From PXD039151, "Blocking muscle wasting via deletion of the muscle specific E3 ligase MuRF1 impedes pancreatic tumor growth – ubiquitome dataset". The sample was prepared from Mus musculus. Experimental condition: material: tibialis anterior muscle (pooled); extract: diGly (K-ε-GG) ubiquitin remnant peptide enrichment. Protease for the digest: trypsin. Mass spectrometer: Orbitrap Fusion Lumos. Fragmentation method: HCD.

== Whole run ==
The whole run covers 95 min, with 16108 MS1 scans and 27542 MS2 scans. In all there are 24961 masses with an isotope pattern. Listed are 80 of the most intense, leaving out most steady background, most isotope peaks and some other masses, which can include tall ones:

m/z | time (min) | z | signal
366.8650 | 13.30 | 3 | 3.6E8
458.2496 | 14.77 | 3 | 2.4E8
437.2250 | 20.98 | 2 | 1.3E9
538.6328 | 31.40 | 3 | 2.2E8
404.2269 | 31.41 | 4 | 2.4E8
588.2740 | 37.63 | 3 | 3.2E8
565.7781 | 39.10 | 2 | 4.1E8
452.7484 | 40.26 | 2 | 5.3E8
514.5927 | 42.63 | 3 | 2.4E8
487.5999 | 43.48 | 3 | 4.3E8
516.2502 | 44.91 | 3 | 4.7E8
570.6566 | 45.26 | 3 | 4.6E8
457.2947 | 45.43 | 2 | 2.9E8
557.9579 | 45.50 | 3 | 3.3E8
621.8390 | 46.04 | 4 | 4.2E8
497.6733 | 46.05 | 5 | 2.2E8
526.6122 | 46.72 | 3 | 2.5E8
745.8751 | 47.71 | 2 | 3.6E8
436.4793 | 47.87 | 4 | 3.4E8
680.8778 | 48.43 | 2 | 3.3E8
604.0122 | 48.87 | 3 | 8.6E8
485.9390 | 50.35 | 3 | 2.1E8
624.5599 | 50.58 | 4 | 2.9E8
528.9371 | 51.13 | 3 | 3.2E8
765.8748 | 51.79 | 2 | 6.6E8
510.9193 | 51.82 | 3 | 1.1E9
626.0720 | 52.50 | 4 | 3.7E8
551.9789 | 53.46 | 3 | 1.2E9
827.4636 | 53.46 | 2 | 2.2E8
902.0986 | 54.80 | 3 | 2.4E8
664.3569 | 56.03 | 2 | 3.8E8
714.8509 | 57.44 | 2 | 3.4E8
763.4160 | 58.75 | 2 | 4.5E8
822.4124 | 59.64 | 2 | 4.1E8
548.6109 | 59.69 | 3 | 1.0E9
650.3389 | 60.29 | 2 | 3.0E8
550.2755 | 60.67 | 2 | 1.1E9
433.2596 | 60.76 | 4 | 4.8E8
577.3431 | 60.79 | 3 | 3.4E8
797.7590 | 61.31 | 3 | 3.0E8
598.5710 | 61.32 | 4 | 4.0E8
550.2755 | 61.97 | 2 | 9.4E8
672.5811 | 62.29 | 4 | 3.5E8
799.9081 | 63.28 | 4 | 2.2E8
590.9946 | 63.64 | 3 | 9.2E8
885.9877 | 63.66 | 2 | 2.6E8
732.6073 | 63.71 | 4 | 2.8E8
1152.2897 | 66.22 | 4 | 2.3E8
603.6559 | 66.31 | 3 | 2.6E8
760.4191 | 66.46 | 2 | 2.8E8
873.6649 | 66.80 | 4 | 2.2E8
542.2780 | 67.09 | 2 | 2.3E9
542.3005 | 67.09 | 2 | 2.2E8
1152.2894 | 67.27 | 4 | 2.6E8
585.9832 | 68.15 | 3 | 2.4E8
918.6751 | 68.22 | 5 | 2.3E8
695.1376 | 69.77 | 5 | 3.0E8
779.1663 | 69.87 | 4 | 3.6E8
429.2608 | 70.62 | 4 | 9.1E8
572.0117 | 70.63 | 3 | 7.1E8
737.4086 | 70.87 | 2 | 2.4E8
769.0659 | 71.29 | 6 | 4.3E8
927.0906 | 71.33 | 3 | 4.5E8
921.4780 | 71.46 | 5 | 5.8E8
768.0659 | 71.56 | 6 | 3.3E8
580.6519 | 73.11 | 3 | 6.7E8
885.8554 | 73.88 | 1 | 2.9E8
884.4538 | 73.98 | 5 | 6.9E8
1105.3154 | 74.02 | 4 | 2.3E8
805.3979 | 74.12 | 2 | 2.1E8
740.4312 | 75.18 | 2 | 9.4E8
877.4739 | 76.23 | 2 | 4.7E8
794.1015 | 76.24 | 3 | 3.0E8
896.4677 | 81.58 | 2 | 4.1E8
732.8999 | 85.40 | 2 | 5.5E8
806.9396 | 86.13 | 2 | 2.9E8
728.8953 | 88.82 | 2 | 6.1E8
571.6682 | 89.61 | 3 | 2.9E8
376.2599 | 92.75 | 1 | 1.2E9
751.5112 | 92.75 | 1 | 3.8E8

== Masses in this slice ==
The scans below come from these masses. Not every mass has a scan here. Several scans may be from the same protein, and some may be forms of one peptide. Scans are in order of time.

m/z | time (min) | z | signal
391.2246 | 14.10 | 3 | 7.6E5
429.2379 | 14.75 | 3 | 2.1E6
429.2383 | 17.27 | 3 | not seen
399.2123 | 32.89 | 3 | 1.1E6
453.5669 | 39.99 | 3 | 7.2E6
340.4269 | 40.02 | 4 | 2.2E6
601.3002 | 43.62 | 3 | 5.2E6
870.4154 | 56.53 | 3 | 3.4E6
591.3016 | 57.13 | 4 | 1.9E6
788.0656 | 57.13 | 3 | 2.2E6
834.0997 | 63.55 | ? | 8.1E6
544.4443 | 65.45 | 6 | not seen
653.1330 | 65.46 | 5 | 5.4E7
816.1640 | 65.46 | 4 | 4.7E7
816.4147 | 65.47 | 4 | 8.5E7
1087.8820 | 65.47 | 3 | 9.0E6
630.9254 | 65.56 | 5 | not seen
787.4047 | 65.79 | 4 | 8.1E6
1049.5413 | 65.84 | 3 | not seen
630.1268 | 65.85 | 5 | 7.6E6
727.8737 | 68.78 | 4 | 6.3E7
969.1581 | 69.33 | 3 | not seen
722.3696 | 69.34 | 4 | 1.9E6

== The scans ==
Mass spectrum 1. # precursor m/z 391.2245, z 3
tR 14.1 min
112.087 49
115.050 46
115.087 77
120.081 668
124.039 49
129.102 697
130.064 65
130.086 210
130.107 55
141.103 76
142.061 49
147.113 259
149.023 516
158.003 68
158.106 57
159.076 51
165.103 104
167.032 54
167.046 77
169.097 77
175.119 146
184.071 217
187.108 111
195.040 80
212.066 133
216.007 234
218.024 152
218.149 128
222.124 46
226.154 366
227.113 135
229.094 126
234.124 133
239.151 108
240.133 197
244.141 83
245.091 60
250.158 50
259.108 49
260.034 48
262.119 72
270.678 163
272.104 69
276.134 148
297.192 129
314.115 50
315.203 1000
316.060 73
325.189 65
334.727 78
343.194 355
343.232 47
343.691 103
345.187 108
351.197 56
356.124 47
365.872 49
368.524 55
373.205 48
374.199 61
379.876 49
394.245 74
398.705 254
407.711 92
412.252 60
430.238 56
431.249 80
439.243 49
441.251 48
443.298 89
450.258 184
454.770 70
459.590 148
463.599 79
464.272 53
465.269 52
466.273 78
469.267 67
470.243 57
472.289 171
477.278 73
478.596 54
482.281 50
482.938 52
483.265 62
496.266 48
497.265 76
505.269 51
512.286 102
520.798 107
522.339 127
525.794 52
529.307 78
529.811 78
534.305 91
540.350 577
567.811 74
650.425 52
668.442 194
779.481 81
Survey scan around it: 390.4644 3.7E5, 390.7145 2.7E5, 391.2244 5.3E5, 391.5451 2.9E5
Identified fragments:
imm F 120.081
y1-H2O 129.102
y1-NH3 130.086
y1 147.113
y3^2 158.106
b2-NH3 212.066
y2 218.149
b2 229.094
y5^2 270.678
y3-H2O 297.192
y3 315.203
y6^2 334.727
PKPA internal 394.245
y4 443.298
y8^2 472.289
y9-NH3^2 520.798
y9^2 529.307
y9^2 iso1 529.811
y5 540.350
y6 668.442
y7-NH3 779.481
Best hit: NNFQKPKPAK
Probability correct: 0.99

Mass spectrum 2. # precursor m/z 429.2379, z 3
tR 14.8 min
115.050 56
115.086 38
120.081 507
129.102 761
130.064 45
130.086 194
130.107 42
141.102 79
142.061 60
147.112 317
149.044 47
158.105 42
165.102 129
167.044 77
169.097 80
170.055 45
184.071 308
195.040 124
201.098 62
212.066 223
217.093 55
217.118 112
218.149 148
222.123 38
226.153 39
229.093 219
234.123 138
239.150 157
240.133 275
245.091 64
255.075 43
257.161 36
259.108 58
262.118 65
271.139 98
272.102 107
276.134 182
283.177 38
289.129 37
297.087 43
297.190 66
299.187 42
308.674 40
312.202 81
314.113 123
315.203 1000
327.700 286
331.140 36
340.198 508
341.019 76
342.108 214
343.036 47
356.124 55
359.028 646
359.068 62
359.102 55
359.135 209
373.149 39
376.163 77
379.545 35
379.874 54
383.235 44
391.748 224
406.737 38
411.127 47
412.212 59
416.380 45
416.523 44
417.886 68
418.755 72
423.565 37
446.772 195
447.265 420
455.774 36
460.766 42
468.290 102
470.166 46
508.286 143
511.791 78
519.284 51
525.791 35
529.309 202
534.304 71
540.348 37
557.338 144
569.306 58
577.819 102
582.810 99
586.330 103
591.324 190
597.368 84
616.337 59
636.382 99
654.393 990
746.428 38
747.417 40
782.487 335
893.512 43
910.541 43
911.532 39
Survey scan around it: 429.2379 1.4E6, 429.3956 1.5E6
Relative to scan 1, the neutral mass is about 114.04 Da heavier. Recurring here: that scan's b2, y1, y2, y3 and y3^2. Moved by the same mass, divided by the ion's charge: scan 1's y4 to 557.338, y5 to 654.393, y5^2 to 327.700, y6 to 782.487, y6^2 to 391.748.
Identified fragments:
imm F 120.081
y1-H2O 129.102
y1-NH3 130.086
PA-CO internal 141.102
y1 147.112
y3^2 158.105
PA internal 169.097
a2 201.098
b2-NH3 212.066
y2 218.149
KP internal 226.153
b2 229.093
NF-CO internal 234.123
QK internal 257.161
NF internal 262.118
FQ internal 276.134
y3-H2O 297.190
PK[GG]-CO internal 312.202
y3 315.203
y5^2 327.700
PK[GG] internal 340.198
b3-NH3 359.135
b3 376.163
y6-NH3^2 383.235
y6^2 391.748
p-NH3^3 423.565
y7-NH3^2 447.265
y7^2 455.774
KPK[GG] internal 468.290
PK[GG]PA internal 508.286
y8^2 529.309
y4 557.338
y9-NH3^2 577.819
y9^2 586.330
y5 654.393
y6 782.487
y7-NH3 893.512
y7 910.541
Best hit: NNFQKPK[GG]PAK
Probability correct: 0.99

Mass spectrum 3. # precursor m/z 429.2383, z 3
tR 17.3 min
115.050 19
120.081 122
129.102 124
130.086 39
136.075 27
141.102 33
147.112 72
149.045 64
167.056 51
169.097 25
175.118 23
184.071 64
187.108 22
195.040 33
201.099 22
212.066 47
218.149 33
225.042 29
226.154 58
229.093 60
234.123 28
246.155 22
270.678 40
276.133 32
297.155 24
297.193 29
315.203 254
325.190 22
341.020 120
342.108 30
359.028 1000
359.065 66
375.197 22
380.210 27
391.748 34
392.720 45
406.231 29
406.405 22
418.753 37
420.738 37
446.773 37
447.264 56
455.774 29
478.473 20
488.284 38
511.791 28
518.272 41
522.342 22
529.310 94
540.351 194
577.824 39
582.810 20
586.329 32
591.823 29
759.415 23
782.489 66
The same precursor as scan 2, but 3 min later. A modification may sit on another residue here, which would move the fragments between the two sites. The peaks in common include scan 2's y1, y2, y3, y6, y6^2, y7^2, y8^2 and y9^2.
Identified fragments:
imm F 120.081
y1-H2O 129.102
y1-NH3 130.086
y1 147.112
a2 201.099
b2-NH3 212.066
y2 218.149
b2 229.093
y5^2 270.678
y3-H2O 297.193
y3 315.203
y6^2 391.748
y7-NH3^2 447.264
y7^2 455.774
FQK[GG] internal 518.272
y8^2 529.310
y5 540.351
y9-NH3^2 577.824
y9^2 586.329
y6 782.489
Best hit: NNFQK[GG]PKPAK
Probability correct: 0.99

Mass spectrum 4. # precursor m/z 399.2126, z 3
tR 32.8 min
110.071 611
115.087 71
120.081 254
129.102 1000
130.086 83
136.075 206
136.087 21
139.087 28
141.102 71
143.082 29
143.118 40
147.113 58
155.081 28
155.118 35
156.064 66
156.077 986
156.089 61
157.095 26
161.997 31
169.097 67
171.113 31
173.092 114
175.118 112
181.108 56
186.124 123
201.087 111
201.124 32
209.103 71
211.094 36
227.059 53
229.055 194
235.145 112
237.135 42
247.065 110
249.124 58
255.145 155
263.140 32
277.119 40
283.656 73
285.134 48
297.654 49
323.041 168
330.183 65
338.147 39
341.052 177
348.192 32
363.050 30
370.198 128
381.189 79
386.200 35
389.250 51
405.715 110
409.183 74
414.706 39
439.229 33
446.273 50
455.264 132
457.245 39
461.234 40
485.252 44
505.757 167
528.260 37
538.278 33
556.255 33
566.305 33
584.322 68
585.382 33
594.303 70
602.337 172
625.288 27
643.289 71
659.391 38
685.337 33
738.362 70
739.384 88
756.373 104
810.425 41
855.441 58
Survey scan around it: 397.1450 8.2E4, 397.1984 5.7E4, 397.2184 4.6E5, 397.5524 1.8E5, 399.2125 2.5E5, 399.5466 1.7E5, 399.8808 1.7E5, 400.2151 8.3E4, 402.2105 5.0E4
Identified fragments:
imm H 110.071
b3-H2O^2 120.081
y1 156.077
b2-NH3 169.097
AE-CO internal 173.092
AH-CO internal 181.108
b2 186.124
AE internal 201.087
SL internal 201.124
AH internal 209.103
y2-H2O 237.135
y2 255.145
HF internal 285.134
b6^2 297.654
FSL-H2O internal 330.183
EAH internal 338.147
FSL internal 348.192
y6^2 370.198
b4 386.200
y7^2 405.715
AEAH internal 409.183
b8^2 414.706
b5-H2O 439.229
y4 455.264
b5 457.245
y8-H2O^2 461.234
HFSL internal 485.252
y9^2 505.757
a6 566.305
y5-H2O 584.322
b6 594.303
y5 602.337
y6 739.384
y7 810.425
Best hit: GKAEAHFSLVH
Probability correct: 0.99

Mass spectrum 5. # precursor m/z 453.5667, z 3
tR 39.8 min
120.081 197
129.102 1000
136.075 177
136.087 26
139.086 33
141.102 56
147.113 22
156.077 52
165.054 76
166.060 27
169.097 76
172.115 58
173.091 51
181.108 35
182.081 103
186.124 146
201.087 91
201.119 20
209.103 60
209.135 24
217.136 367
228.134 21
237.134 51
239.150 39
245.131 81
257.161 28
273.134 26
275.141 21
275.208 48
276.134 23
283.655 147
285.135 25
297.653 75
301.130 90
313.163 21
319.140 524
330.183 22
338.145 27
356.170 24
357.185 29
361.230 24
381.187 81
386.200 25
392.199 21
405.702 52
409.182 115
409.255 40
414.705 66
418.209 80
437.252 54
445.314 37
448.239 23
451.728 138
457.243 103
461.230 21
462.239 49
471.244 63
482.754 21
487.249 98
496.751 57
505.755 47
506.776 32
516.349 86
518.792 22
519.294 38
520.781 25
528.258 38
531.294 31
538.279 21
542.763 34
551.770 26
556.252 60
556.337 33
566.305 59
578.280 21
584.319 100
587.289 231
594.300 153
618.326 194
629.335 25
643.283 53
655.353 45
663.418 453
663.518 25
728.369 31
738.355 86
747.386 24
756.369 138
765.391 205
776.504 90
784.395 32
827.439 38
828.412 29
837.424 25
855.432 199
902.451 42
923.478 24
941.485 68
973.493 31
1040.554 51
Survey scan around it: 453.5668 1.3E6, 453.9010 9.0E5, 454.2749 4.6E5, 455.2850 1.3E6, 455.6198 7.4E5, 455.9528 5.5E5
Compared with scan 4, the neutral mass is about 163.06 Da heavier. The peaks in common include that scan's b2, b4, b5, b6, b6^2 and b8^2. Moved by the same mass: scan 4's y1 to 319.140 (y2 here), y2 to 418.209 (y3 here), y4 to 618.326 (y5 here), y5 to 765.391 (y6 here), y6 to 902.451 (y7 here).
Identified fragments:
b3-H2O^2 120.081
imm Y 136.075
b2-NH3 169.097
y1 182.081
b2 186.124
b3-H2O 239.150
b3 257.161
b6^2 297.653
y2-H2O 301.130
y2 319.140
EAH internal 338.145
AHF internal 356.170
b4 386.200
b8-H2O^2 405.702
AEAH internal 409.182
b8^2 414.705
y3 418.209
SLVH internal 437.252
y7^2 451.728
b5 457.243
b9-H2O^2 462.239
b9^2 471.244
y8^2 487.249
b10^2 520.781
y4 531.294
y9-H2O^2 542.763
y9^2 551.770
a6 566.305
y10-H2O^2 578.280
y10^2 587.289
b6 594.300
y5 618.326
y6-H2O 747.386
y6 765.391
y7 902.451
b9-H2O 923.478
b9 941.485
y8 973.493
b10 1040.554
Best hit: GKAEAHFSLVHY
Probability correct: 0.99

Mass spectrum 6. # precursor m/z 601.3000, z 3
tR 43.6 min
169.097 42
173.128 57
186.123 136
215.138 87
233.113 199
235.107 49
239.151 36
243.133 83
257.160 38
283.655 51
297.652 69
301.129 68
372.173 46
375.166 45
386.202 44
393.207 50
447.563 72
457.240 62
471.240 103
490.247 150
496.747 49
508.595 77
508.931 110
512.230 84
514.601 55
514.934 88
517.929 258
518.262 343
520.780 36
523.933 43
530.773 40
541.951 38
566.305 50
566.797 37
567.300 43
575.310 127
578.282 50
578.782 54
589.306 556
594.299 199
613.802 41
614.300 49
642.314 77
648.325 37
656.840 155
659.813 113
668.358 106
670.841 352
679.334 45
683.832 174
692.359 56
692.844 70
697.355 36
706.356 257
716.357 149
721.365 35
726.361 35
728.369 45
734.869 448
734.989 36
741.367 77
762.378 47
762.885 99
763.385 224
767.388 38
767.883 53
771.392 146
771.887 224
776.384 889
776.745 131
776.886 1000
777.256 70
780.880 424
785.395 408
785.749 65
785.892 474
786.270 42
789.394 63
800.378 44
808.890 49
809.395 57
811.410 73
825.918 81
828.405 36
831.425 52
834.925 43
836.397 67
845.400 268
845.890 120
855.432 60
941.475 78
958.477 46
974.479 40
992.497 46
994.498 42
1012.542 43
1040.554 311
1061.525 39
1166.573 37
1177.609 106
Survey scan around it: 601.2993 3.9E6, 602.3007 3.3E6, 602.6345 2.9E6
Against scan 5, the neutral mass is about 443.20 Da heavier. Shared peaks include that scan's b4, b5, b6, b6^2, b9, b9^2, b10 and b10^2. Shifted by that mass, divided by the ion's charge: that scan's y4 to 974.479 (y9 here), y5 to 1061.525 (y10 here), y10^2 to 808.890 (y15^2 here).
Identified fragments:
b2-NH3 169.097
b2 186.123
y2 233.113
FS internal 235.107
b3-H2O 239.151
b3 257.160
b6^2 297.652
HY internal 301.129
b4 386.202
b5 457.240
b9^2 471.240
b10^2 520.780
a6 566.305
b11^2 589.306
b6 594.299
b12^2 670.841
b13-H2O^2 697.355
b13^2 706.356
b14-NH3^2 726.361
b14^2 734.869
b7 741.367
b15-H2O^2 776.384
b15-NH3^2 776.886
b15^2 785.395
b15^2 iso1 785.892
y15^2 808.890
y15^2 iso1 809.395
b16-H2O^2 825.918
b8 828.405
b16^2 834.925
b9 941.475
y9 974.479
b10 1040.554
y10 1061.525
b11 1177.609
Best hit: GKAEAHFSLVHYAGTVD
Probability correct: 0.99

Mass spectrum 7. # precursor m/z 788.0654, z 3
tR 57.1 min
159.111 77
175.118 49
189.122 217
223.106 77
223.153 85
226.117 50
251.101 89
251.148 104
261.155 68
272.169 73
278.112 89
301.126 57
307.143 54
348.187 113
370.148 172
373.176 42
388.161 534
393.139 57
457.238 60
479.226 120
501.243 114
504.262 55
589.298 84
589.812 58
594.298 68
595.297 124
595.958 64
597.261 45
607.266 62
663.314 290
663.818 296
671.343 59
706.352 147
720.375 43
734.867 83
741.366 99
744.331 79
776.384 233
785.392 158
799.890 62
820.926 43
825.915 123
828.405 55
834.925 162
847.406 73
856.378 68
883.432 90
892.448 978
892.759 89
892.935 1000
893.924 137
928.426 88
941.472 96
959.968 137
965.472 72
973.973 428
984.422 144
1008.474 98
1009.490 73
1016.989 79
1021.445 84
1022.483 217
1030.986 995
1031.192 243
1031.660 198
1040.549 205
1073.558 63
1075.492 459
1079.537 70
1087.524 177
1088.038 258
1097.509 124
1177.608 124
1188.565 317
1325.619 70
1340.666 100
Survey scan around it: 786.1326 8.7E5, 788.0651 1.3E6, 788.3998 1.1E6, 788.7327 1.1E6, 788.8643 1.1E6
Compared with scan 6, this peptide measures about 560.30 Da heavier. Shared peaks include that scan's b9, b10, b11, b11^2, b13^2, b14^2, b15^2 and b16^2.
Identified fragments:
y2 189.122
YN internal 278.112
HY internal 301.126
DYN internal 393.139
b5 457.238
b11^2 589.298
b6 594.298
b13^2 706.352
b14^2 734.867
b7 741.366
y7-NH3 776.384
b15^2 785.392
b16-H2O^2 825.915
b8 828.405
b16^2 834.925
b17-H2O^2 883.432
b17^2 892.448
b9 941.472
b18-NH3^2 965.472
b18^2 973.973
b19-NH3^2 1022.483
b19^2 1030.986
b10 1040.549
b20^2 1087.524
b11 1177.608
b12 1340.666
Best hit: GKAEAHFSLVHYAGTVDYNIIG
Probability correct: 0.99

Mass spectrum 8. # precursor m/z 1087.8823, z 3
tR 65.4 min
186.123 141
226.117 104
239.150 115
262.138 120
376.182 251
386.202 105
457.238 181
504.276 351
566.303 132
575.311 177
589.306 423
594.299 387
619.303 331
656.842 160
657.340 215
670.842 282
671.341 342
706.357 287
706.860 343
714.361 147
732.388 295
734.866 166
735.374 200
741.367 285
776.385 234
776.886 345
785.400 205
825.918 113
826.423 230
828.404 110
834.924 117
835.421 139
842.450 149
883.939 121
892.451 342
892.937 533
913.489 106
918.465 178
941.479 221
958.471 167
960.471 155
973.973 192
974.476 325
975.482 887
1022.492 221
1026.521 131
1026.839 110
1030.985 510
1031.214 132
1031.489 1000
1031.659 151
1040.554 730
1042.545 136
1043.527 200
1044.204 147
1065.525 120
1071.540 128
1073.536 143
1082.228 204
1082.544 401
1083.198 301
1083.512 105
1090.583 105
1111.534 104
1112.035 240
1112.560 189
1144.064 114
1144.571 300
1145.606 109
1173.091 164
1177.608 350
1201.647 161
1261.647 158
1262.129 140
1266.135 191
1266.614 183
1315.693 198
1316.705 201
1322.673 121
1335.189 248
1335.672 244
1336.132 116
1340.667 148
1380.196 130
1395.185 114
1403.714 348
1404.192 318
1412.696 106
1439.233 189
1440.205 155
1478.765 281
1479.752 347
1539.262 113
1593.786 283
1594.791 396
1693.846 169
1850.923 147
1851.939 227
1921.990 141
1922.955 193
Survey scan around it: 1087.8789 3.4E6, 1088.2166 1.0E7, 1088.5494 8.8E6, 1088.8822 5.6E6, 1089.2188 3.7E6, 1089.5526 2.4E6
Relative to scan 7, this peptide measures about 899.45 Da heavier. Recurring here: scan 7's b12, b13^2, b14^2, b15^2, b16^2, b17^2, b18^2 and b19^2.
Identified fragments:
b2 186.123
b3-H2O 239.150
y2 262.138
b4 386.202
b5 457.238
y3 504.276
a6 566.303
b11^2 589.306
b6 594.299
y4 619.303
b12^2 670.842
b12^2 iso1 671.341
b13^2 706.357
b13^2 iso1 706.860
y5 732.388
b14^2 734.866
b14^2 iso1 735.374
b7 741.367
b15-H2O^2 776.385
b15-NH3^2 776.886
b15^2 785.400
b16-H2O^2 825.918
b16-NH3^2 826.423
b8 828.404
b16^2 834.924
b16^2 iso1 835.421
b17-NH3^2 883.939
b17^2 892.451
a9 913.489
y6 918.465
b9 941.479
y7-NH3 958.471
b18^2 973.973
b18^2 iso1 974.476
y7 975.482
b19-NH3^2 1022.492
b19^2 1030.985
b19^2 iso1 1031.489
b10 1040.554
y8-NH3 1071.540
y18^2 1111.534
y18^2 iso1 1112.035
b21^2 1144.064
b21^2 iso1 1144.571
b11 1177.608
y9 1201.647
y10 1315.693
y10 iso1 1316.705
b12-H2O 1322.673
b12 1340.667
y11 1478.765
y12 1593.786
y12 iso1 1594.791
y15 1850.923
y15 iso1 1851.939
Best hit: GKAEAHFSLVHYAGTVDYNIIGWLDK[GG]N[Deamidated]K
Probability correct: 0.90

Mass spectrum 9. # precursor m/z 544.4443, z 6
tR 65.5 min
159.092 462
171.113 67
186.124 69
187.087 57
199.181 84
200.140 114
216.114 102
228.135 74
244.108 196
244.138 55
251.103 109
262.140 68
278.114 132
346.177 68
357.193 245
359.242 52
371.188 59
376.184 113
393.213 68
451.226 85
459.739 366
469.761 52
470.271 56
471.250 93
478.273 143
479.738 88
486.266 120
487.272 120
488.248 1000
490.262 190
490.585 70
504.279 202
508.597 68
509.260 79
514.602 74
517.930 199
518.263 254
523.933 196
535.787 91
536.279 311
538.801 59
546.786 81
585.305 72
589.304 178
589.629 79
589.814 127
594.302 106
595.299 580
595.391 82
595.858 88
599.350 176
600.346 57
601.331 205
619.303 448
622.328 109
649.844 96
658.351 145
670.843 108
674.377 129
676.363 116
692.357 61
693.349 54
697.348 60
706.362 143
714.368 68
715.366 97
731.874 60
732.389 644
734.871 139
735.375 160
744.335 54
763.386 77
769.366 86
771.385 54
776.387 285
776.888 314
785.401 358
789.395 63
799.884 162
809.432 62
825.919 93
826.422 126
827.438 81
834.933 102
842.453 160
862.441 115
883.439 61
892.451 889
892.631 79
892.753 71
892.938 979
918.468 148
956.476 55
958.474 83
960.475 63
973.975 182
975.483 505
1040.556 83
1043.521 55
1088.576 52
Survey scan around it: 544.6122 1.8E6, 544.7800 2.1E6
Same neutral mass as scan 8, at another charge and at about the same time. Shared peaks include that scan's b17^2, b18^2, y2, y3, y4, y5, y6 and y7.
Identified fragments:
imm W 159.092
IG internal 171.113
b2 186.124
KA internal 200.140
GW-CO internal 216.114
NI internal 228.135
GW internal 244.108
y2 262.140
YN internal 278.114
IGW internal 357.193
b7^2 371.188
b11^3 393.213
y6-NH3^2 451.226
y6^2 459.739
b9^2 471.250
y7-NH3^2 479.738
y3-H2O 486.266
y7^2 488.248
y3 504.279
b15^3 523.933
y8-H2O^2 535.787
y8-NH3^2 536.279
b11^2 589.304
b6 594.302
b17^3 595.299
y9^2 601.331
y4 619.303
y10-NH3^2 649.844
y10^2 658.351
b12^2 670.843
b13-H2O^2 697.348
b13^2 706.362
y5-NH3 715.366
y5 732.389
b14^2 734.871
b14^2 iso1 735.375
b15-H2O^2 776.387
b15-NH3^2 776.888
b15^2 785.401
b16-H2O^2 825.919
b16-NH3^2 826.422
b16^2 834.933
b17-H2O^2 883.439
b17^2 892.451
y6 918.468
y7-NH3 958.474
b18^2 973.975
y7 975.483
b10 1040.556
y8 1088.576
Best hit: GKAEAHFSLVHYAGTVDYNIIGWLDK[GG]N[Deamidated]K
Probability correct: 0.55

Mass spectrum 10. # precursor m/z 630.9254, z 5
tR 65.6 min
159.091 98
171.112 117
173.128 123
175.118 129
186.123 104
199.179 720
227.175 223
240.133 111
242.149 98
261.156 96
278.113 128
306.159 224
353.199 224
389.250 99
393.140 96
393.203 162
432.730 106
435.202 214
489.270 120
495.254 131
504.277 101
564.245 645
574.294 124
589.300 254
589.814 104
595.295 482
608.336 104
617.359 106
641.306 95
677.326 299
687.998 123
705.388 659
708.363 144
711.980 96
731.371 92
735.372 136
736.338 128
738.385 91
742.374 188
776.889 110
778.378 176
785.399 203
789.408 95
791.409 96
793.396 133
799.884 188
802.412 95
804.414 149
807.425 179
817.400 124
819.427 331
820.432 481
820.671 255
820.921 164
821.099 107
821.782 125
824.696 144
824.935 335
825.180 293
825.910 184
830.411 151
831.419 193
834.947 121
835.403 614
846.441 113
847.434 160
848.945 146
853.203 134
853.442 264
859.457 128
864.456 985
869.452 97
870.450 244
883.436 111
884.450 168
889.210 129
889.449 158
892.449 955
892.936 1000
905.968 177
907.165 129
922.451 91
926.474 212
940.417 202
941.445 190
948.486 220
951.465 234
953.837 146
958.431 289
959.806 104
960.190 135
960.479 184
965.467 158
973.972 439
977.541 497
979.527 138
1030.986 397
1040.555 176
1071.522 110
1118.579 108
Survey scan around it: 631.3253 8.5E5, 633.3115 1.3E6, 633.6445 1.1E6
Against scan 7, this peptide measures about 788.42 Da heavier. Shared peaks include that scan's b10, b11^2, b15^2, b17^2, b18^2 and b19^2. Shifted by that mass: scan 7's y2 to 977.541 (y8 here).
Identified fragments:
imm W 159.091
b2 186.123
b3-NH3 240.133
y2 261.156
y3 389.250
DYN internal 393.140
b11^3 393.203
y7^2 432.730
y8^2 489.270
y4 504.277
b11^2 589.300
b17^3 595.295
y5 617.359
b15-NH3^2 776.889
b15^2 785.399
y13^2 791.409
y6 807.425
b16-H2O^2 825.910
y7-H2O 846.441
y7-NH3 847.434
y7 864.456
y15^2 870.450
b17-H2O^2 883.436
b17^2 892.449
y16^2 905.968
b18-NH3^2 965.467
b18^2 973.972
y8 977.541
b19^2 1030.986
b10 1040.555
Best hit: GKAEAHFSLVHYAGTVDYNIIGW[Trp->Kynurenin]LDKNK
Probability correct: 0.90

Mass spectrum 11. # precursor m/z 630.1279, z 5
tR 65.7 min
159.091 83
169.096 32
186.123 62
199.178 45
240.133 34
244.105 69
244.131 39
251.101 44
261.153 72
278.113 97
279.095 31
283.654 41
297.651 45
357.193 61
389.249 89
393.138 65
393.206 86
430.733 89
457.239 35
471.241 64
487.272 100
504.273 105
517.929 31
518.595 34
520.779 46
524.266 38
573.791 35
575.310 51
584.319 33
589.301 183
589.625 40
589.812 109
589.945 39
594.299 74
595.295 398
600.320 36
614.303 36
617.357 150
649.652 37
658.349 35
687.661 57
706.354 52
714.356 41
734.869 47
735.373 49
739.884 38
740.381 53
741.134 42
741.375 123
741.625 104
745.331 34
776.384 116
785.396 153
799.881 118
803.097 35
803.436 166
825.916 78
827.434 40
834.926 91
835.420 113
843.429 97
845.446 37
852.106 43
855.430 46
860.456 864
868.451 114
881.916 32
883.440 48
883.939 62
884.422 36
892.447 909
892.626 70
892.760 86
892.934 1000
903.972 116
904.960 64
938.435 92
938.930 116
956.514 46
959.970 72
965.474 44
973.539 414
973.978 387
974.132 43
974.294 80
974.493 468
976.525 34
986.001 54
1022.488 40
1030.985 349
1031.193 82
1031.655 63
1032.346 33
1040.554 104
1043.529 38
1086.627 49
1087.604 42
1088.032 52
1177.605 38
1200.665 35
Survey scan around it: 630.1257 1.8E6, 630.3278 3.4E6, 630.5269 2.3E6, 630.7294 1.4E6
Against scan 10, this peptide measures about 3.99 Da lighter. Recurring here: that scan's b17^2, b17^3, b18^2, b19^2, y2, y3, y4 and y5. Moved by the same mass, divided by the ion's charge: scan 10's y6 to 803.436, y7 to 860.456, y7^2 to 430.733, y8 to 973.539, y8^2 to 487.272.
Identified fragments:
imm W 159.091
b2-NH3 169.096
b2 186.123
b3-NH3 240.133
GW internal 244.105
y2-NH3 244.131
DY-CO internal 251.101
y2 261.153
YN internal 278.113
DY internal 279.095
b6^2 297.651
IGW internal 357.193
y3 389.249
DYN internal 393.138
b11^3 393.206
y7^2 430.733
b5 457.239
b9^2 471.241
y8^2 487.272
y4 504.273
b10^2 520.779
b11^2 589.301
b6 594.299
b17^3 595.295
y5 617.357
b18^3 649.652
b19^3 687.661
b13^2 706.354
b14^2 734.869
b14^2 iso1 735.373
y12^2 739.884
y12^2 iso1 740.381
b7 741.375
b15-H2O^2 776.384
b15^2 785.396
y6 803.436
b16-H2O^2 825.916
b16^2 834.926
y7-NH3 843.429
y7 860.456
y15^2 868.451
b17-H2O^2 883.440
b17-NH3^2 883.939
b17^2 892.447
y16^2 903.972
y8-NH3 956.514
b18-NH3^2 965.474
y8 973.539
b18^2 973.978
b19-NH3^2 1022.488
b19^2 1030.985
b10 1040.554
y9 1086.627
b11 1177.605
y10 1200.665
Best hit: GKAEAHFSLVHYAGTVDYNIIGWLDKNK
Probability correct: 0.99

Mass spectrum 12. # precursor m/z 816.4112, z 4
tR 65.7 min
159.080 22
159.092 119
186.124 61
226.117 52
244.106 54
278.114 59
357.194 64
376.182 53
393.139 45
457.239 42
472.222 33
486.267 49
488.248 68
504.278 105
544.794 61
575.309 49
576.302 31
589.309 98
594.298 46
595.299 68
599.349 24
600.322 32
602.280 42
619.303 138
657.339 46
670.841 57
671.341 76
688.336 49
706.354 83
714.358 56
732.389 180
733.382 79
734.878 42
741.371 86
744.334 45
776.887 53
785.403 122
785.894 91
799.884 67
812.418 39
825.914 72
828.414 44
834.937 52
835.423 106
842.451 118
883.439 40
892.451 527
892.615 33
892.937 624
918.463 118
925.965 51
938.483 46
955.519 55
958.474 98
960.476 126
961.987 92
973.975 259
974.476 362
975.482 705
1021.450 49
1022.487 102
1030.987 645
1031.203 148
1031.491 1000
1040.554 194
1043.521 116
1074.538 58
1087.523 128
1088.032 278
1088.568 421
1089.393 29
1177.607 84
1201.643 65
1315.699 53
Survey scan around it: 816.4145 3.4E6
Identified fragments:
imm W 159.092
b2 186.124
GW internal 244.106
YN internal 278.114
IGW internal 357.194
DYN internal 393.139
b5 457.239
GWLD internal 472.222
y3-H2O 486.267
y7^2 488.248
y3 504.278
y8^2 544.794
b11^2 589.309
b6 594.298
b17^3 595.299
y4-NH3 602.280
y4 619.303
WLDK[GG] internal 657.339
b12^2 670.841
b12^2 iso1 671.341
b13^2 706.354
y5 732.389
b14^2 734.878
b7 741.371
b15-NH3^2 776.887
b15^2 785.403
b16-H2O^2 825.914
b8 828.414
b16^2 834.937
b17-H2O^2 883.439
b17^2 892.451
y6 918.463
y15^2 925.965
y7-NH3 958.474
b18^2 973.975
b18^2 iso1 974.476
y7 975.482
b19-NH3^2 1022.487
b19^2 1030.987
b19^2 iso1 1031.491
b10 1040.554
b20^2 1087.523
b20^2 iso1 1088.032
y8 1088.568
b11 1177.607
y9 1201.643
y10 1315.699
Best hit: GKAEAHFSLVHYAGTVDYNIIGWLDK[GG]N[Deamidated]K as its M+1 isotope
Probability correct: 0.90

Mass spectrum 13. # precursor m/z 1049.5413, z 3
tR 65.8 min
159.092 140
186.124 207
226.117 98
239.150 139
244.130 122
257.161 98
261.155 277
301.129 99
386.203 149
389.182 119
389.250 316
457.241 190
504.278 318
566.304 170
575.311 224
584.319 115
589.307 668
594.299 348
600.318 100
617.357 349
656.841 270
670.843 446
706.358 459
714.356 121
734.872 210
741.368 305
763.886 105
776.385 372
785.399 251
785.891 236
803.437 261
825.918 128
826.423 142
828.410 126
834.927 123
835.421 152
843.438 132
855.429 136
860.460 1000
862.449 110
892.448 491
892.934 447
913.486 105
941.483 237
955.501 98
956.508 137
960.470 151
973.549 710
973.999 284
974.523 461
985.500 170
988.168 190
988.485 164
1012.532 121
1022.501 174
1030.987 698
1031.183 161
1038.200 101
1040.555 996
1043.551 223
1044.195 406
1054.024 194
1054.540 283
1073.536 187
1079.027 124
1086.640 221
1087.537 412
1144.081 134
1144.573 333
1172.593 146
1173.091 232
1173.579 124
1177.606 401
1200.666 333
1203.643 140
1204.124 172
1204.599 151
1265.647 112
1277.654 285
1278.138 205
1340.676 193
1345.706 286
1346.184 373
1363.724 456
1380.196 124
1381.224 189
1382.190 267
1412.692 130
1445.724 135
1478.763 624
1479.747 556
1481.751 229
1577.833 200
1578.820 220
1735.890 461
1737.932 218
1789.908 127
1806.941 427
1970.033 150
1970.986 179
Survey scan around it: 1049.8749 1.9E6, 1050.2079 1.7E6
Same neutral mass as scan 11, in a different charge state and at about the same time. Shared peaks include scan 11's y3, y4, y5, y6, y7, y8, y9 and y10.
Identified fragments:
imm W 159.092
b2 186.124
b3-H2O 239.150
y2-NH3 244.130
b3 257.161
y2 261.155
HY internal 301.129
b4 386.203
y3 389.250
b5 457.241
y4 504.278
a6 566.304
b11^2 589.307
b6 594.299
y5 617.357
b12^2 670.843
b13^2 706.358
b14^2 734.872
b7 741.368
b15-H2O^2 776.385
b15^2 785.399
y6 803.437
b16-H2O^2 825.918
b16-NH3^2 826.423
b8 828.410
b16^2 834.927
y7-NH3 843.438
y7 860.460
b17^2 892.448
a9 913.486
b9 941.483
y8-NH3 956.508
y8 973.549
y17^2 985.500
b19^2 1030.987
b10 1040.555
p-H2O^3 1043.551
y18^2 1054.024
b20-NH3^2 1079.027
y9 1086.640
b20^2 1087.537
b21^2 1144.081
b21^2 iso1 1144.573
b22^2 1172.593
b22^2 iso1 1173.091
b11 1177.606
y10 1200.666
y21^2 1203.643
b23^2 1265.647
b12 1340.676
y23^2 1345.706
y11 1363.724
y24^2 1381.224
y25^2 1445.724
y12 1478.763
y13 1577.833
y15 1735.890
y16-NH3 1789.908
y16 1806.941
y17 1970.033
Best hit: GKAEAHFSLVHYAGTVDYNIIGWLDKNK
Probability correct: 0.99

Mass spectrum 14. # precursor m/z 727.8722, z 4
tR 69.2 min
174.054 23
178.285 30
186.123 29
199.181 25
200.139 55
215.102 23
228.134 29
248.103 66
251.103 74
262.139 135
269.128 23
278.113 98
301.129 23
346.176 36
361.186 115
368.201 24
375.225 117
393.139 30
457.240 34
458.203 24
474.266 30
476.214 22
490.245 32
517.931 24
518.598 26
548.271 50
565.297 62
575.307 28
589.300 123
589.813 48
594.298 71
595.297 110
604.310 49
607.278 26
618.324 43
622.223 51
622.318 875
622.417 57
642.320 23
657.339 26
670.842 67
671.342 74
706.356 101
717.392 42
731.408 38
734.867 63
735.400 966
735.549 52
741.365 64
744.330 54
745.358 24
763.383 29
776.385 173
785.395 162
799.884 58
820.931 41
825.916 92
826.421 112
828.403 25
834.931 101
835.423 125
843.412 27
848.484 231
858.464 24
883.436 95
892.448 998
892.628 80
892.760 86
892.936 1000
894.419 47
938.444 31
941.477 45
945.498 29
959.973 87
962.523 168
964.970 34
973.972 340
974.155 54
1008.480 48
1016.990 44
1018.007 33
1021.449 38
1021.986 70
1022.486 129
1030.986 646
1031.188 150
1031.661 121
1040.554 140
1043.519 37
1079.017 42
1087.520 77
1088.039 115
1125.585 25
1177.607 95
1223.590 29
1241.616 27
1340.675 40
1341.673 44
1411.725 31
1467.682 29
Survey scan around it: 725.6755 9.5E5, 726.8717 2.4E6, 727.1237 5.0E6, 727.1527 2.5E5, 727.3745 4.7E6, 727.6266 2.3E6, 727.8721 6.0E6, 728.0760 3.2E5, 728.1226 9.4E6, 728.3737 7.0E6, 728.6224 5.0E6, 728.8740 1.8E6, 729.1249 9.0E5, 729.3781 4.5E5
Against scan 10, the neutral mass is about 242.13 Da lighter. Recurring here: scan 10's b2, b10, b11^2, b15^2, b17^2, b17^3, b18^2 and b19^2. Shifted by that mass: scan 10's y4 to 262.139 (y2 here), y5 to 375.225 (y3 here), y6 to 565.297 (y4 here), y7 to 622.318 (y5 here), y8 to 735.400 (y6 here).
Identified fragments:
b2 186.123
KA internal 200.139
VD internal 215.102
NI internal 228.134
GW[Trp->Kynurenin] internal 248.103
y2 262.139
YN internal 278.113
HY internal 301.129
IGW[Trp->Kynurenin] internal 361.186
y6^2 368.201
y3 375.225
DYN internal 393.139
b5 457.240
IIGW[Trp->Kynurenin] internal 474.266
GW[Trp->Kynurenin]LD internal 476.214
b14^3 490.245
y4-NH3 548.271
y4 565.297
b11^2 589.300
b6 594.298
b17^3 595.297
y5-H2O 604.310
y5 622.318
b12^2 670.842
b12^2 iso1 671.342
b13^2 706.356
y6-H2O 717.392
b14^2 734.867
y6 735.400
b7 741.365
b15-H2O^2 776.385
b15^2 785.395
b16-H2O^2 825.916
b16-NH3^2 826.421
b8 828.403
b16^2 834.931
y7 848.484
b17-H2O^2 883.436
b17^2 892.448
b9 941.477
y8-NH3 945.498
y8 962.523
b18-H2O^2 964.970
b18^2 973.972
b19-H2O^2 1021.986
b19-NH3^2 1022.486
b19^2 1030.986
b10 1040.554
b20-NH3^2 1079.017
b20^2 1087.520
y9 1125.585
b11 1177.607
y10-NH3 1223.590
b12 1340.675
b12 iso1 1341.673
b13 1411.725
Best hit: GKAEAHFSLVHYAGTVDYNIIGW[Trp->Kynurenin]LDK
Probability correct: 0.90

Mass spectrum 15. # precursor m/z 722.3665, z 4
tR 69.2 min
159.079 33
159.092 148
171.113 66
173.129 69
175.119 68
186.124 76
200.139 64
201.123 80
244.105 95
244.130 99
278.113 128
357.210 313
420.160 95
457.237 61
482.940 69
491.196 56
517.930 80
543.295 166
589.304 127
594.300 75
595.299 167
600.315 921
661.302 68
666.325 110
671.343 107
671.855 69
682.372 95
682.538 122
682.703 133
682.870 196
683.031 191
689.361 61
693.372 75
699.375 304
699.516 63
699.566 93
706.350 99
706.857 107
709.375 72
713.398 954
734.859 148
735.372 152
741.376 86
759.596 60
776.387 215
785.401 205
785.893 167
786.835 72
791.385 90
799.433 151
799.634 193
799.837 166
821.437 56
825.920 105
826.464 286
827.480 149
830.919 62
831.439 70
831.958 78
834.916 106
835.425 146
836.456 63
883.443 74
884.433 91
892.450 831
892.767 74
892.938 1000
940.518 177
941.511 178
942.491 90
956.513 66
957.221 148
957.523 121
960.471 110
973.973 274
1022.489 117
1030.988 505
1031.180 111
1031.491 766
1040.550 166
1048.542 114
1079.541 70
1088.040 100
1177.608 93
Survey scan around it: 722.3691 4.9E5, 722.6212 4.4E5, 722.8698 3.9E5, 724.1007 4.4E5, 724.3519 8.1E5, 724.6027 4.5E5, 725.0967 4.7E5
Against scan 14, the neutral mass is about 22.02 Da lighter. Recurring here: that scan's b13^2, b14^2, b15^2, b16^2, b17^2, b17^3, b18^2 and b19^2. Moved by the same mass: scan 14's y8 to 940.518.
Identified fragments:
imm W 159.092
IG internal 171.113
SL-CO internal 173.129
b2 186.124
KA internal 200.139
SL internal 201.123
y2 244.130
YN internal 278.113
y3 357.210
b5 457.237
y4 543.295
b11^2 589.304
b6 594.300
b17^3 595.299
y5 600.315
b13^2 706.350
b13^2 iso1 706.857
y6 713.398
b14^2 734.859
b7 741.376
b15-H2O^2 776.387
b15^2 785.401
b16-H2O^2 825.920
b16^2 834.916
b17-H2O^2 883.443
b17^2 892.450
y8 940.518
b18^2 973.973
b19-NH3^2 1022.489
b19^2 1030.988
b19^2 iso1 1031.491
b10 1040.550
b11 1177.608
Best hit: GKAEAHFSLVHYAGTVDYNIIGWLD[Dehydrated]K
Probability correct: 0.85

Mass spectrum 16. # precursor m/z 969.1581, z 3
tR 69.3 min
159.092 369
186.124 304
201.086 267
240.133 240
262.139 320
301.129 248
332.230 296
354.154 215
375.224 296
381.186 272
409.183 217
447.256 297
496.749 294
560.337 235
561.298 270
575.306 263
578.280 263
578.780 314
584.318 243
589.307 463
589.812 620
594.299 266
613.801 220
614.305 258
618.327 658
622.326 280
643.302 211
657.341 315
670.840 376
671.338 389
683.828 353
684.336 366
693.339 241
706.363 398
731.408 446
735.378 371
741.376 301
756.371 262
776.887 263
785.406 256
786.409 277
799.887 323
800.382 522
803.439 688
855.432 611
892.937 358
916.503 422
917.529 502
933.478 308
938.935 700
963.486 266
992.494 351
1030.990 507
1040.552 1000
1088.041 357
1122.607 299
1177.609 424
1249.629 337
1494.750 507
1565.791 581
Identified fragments:
imm W 159.092
b2 186.124
b3-NH3 240.133
y2 262.139
y3 375.224
AEAH internal 409.183
y4 561.298
b11^2 589.307
b11^2 iso1 589.812
b6 594.299
y5 618.327
b12^2 670.840
b12^2 iso1 671.338
b13^2 706.363
y6 731.408
b7 741.376
b15-NH3^2 776.887
p-NH3^3 963.486
b10 1040.552
b20^2 1088.041
b11 1177.609
y13 1494.750
y14 1565.791
Best hit: GKAEAHFSLVHYAGTVDYN[Deamidated]IIGWLDK
Probability correct: 0.25

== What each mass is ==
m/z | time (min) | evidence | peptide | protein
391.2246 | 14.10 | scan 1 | NNFQKPKPAK | Myh4 (or a close relative)
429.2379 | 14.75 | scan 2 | NNFQKPK[GG]PAK | Myh4 (or a close relative)
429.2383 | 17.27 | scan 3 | NNFQK[GG]PKPAK | Myh4 (or a close relative)
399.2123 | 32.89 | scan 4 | GKAEAHFSLVH | Myh4 (or a close relative)
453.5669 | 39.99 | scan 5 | GKAEAHFSLVHY | Myh4 (or a close relative)
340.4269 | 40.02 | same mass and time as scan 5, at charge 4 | GKAEAHFSLVHY | Myh4 (or a close relative)
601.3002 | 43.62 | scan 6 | GKAEAHFSLVHYAGTVD | Myh4 (or a close relative)
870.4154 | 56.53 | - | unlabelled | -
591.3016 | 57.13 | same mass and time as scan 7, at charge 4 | GKAEAHFSLVHYAGTVDYNIIG | Myh4
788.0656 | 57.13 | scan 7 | GKAEAHFSLVHYAGTVDYNIIG | Myh4
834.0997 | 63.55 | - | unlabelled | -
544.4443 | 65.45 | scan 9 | GKAEAHFSLVHYAGTVDYNIIGWLDK[GG]N[Deamidated]K (uncertain) | Myh4, if the peptide is right
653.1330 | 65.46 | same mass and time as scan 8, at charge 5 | GKAEAHFSLVHYAGTVDYNIIGWLDK[GG]N[Deamidated]K | Myh4
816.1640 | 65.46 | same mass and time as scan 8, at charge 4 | GKAEAHFSLVHYAGTVDYNIIGWLDK[GG]N[Deamidated]K | Myh4
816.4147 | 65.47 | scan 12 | GKAEAHFSLVHYAGTVDYNIIGWLDK[GG]N[Deamidated]K as its M+1 isotope | Myh4
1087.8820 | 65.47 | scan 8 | GKAEAHFSLVHYAGTVDYNIIGWLDK[GG]N[Deamidated]K | Myh4
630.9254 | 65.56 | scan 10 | GKAEAHFSLVHYAGTVDYNIIGW[Trp->Kynurenin]LDKNK | Myh4
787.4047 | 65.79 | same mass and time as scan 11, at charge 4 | GKAEAHFSLVHYAGTVDYNIIGWLDKNK | Myh4
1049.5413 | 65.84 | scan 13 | GKAEAHFSLVHYAGTVDYNIIGWLDKNK | Myh4
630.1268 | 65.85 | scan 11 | GKAEAHFSLVHYAGTVDYNIIGWLDKNK | Myh4
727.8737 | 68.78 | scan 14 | GKAEAHFSLVHYAGTVDYNIIGW[Trp->Kynurenin]LDK | Myh4
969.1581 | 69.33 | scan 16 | GKAEAHFSLVHYAGTVDYN[Deamidated]IIGWLDK (only a guess) | Myh4, if the peptide is right
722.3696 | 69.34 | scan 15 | GKAEAHFSLVHYAGTVDYNIIGWLD[Dehydrated]K | Myh4

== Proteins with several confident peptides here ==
- Scans 1, 2, 3, 4, 5, 6, 7, 8, 10, 11, 12, 13, 14 and 15: 7 peptides of Myosin-4 (Myh4, Q5SX39). These scans cover residues 564-601 of its 1939 residues. 4 of the peptides could also come from a close relative. Scans 9 and 16 may belong here too.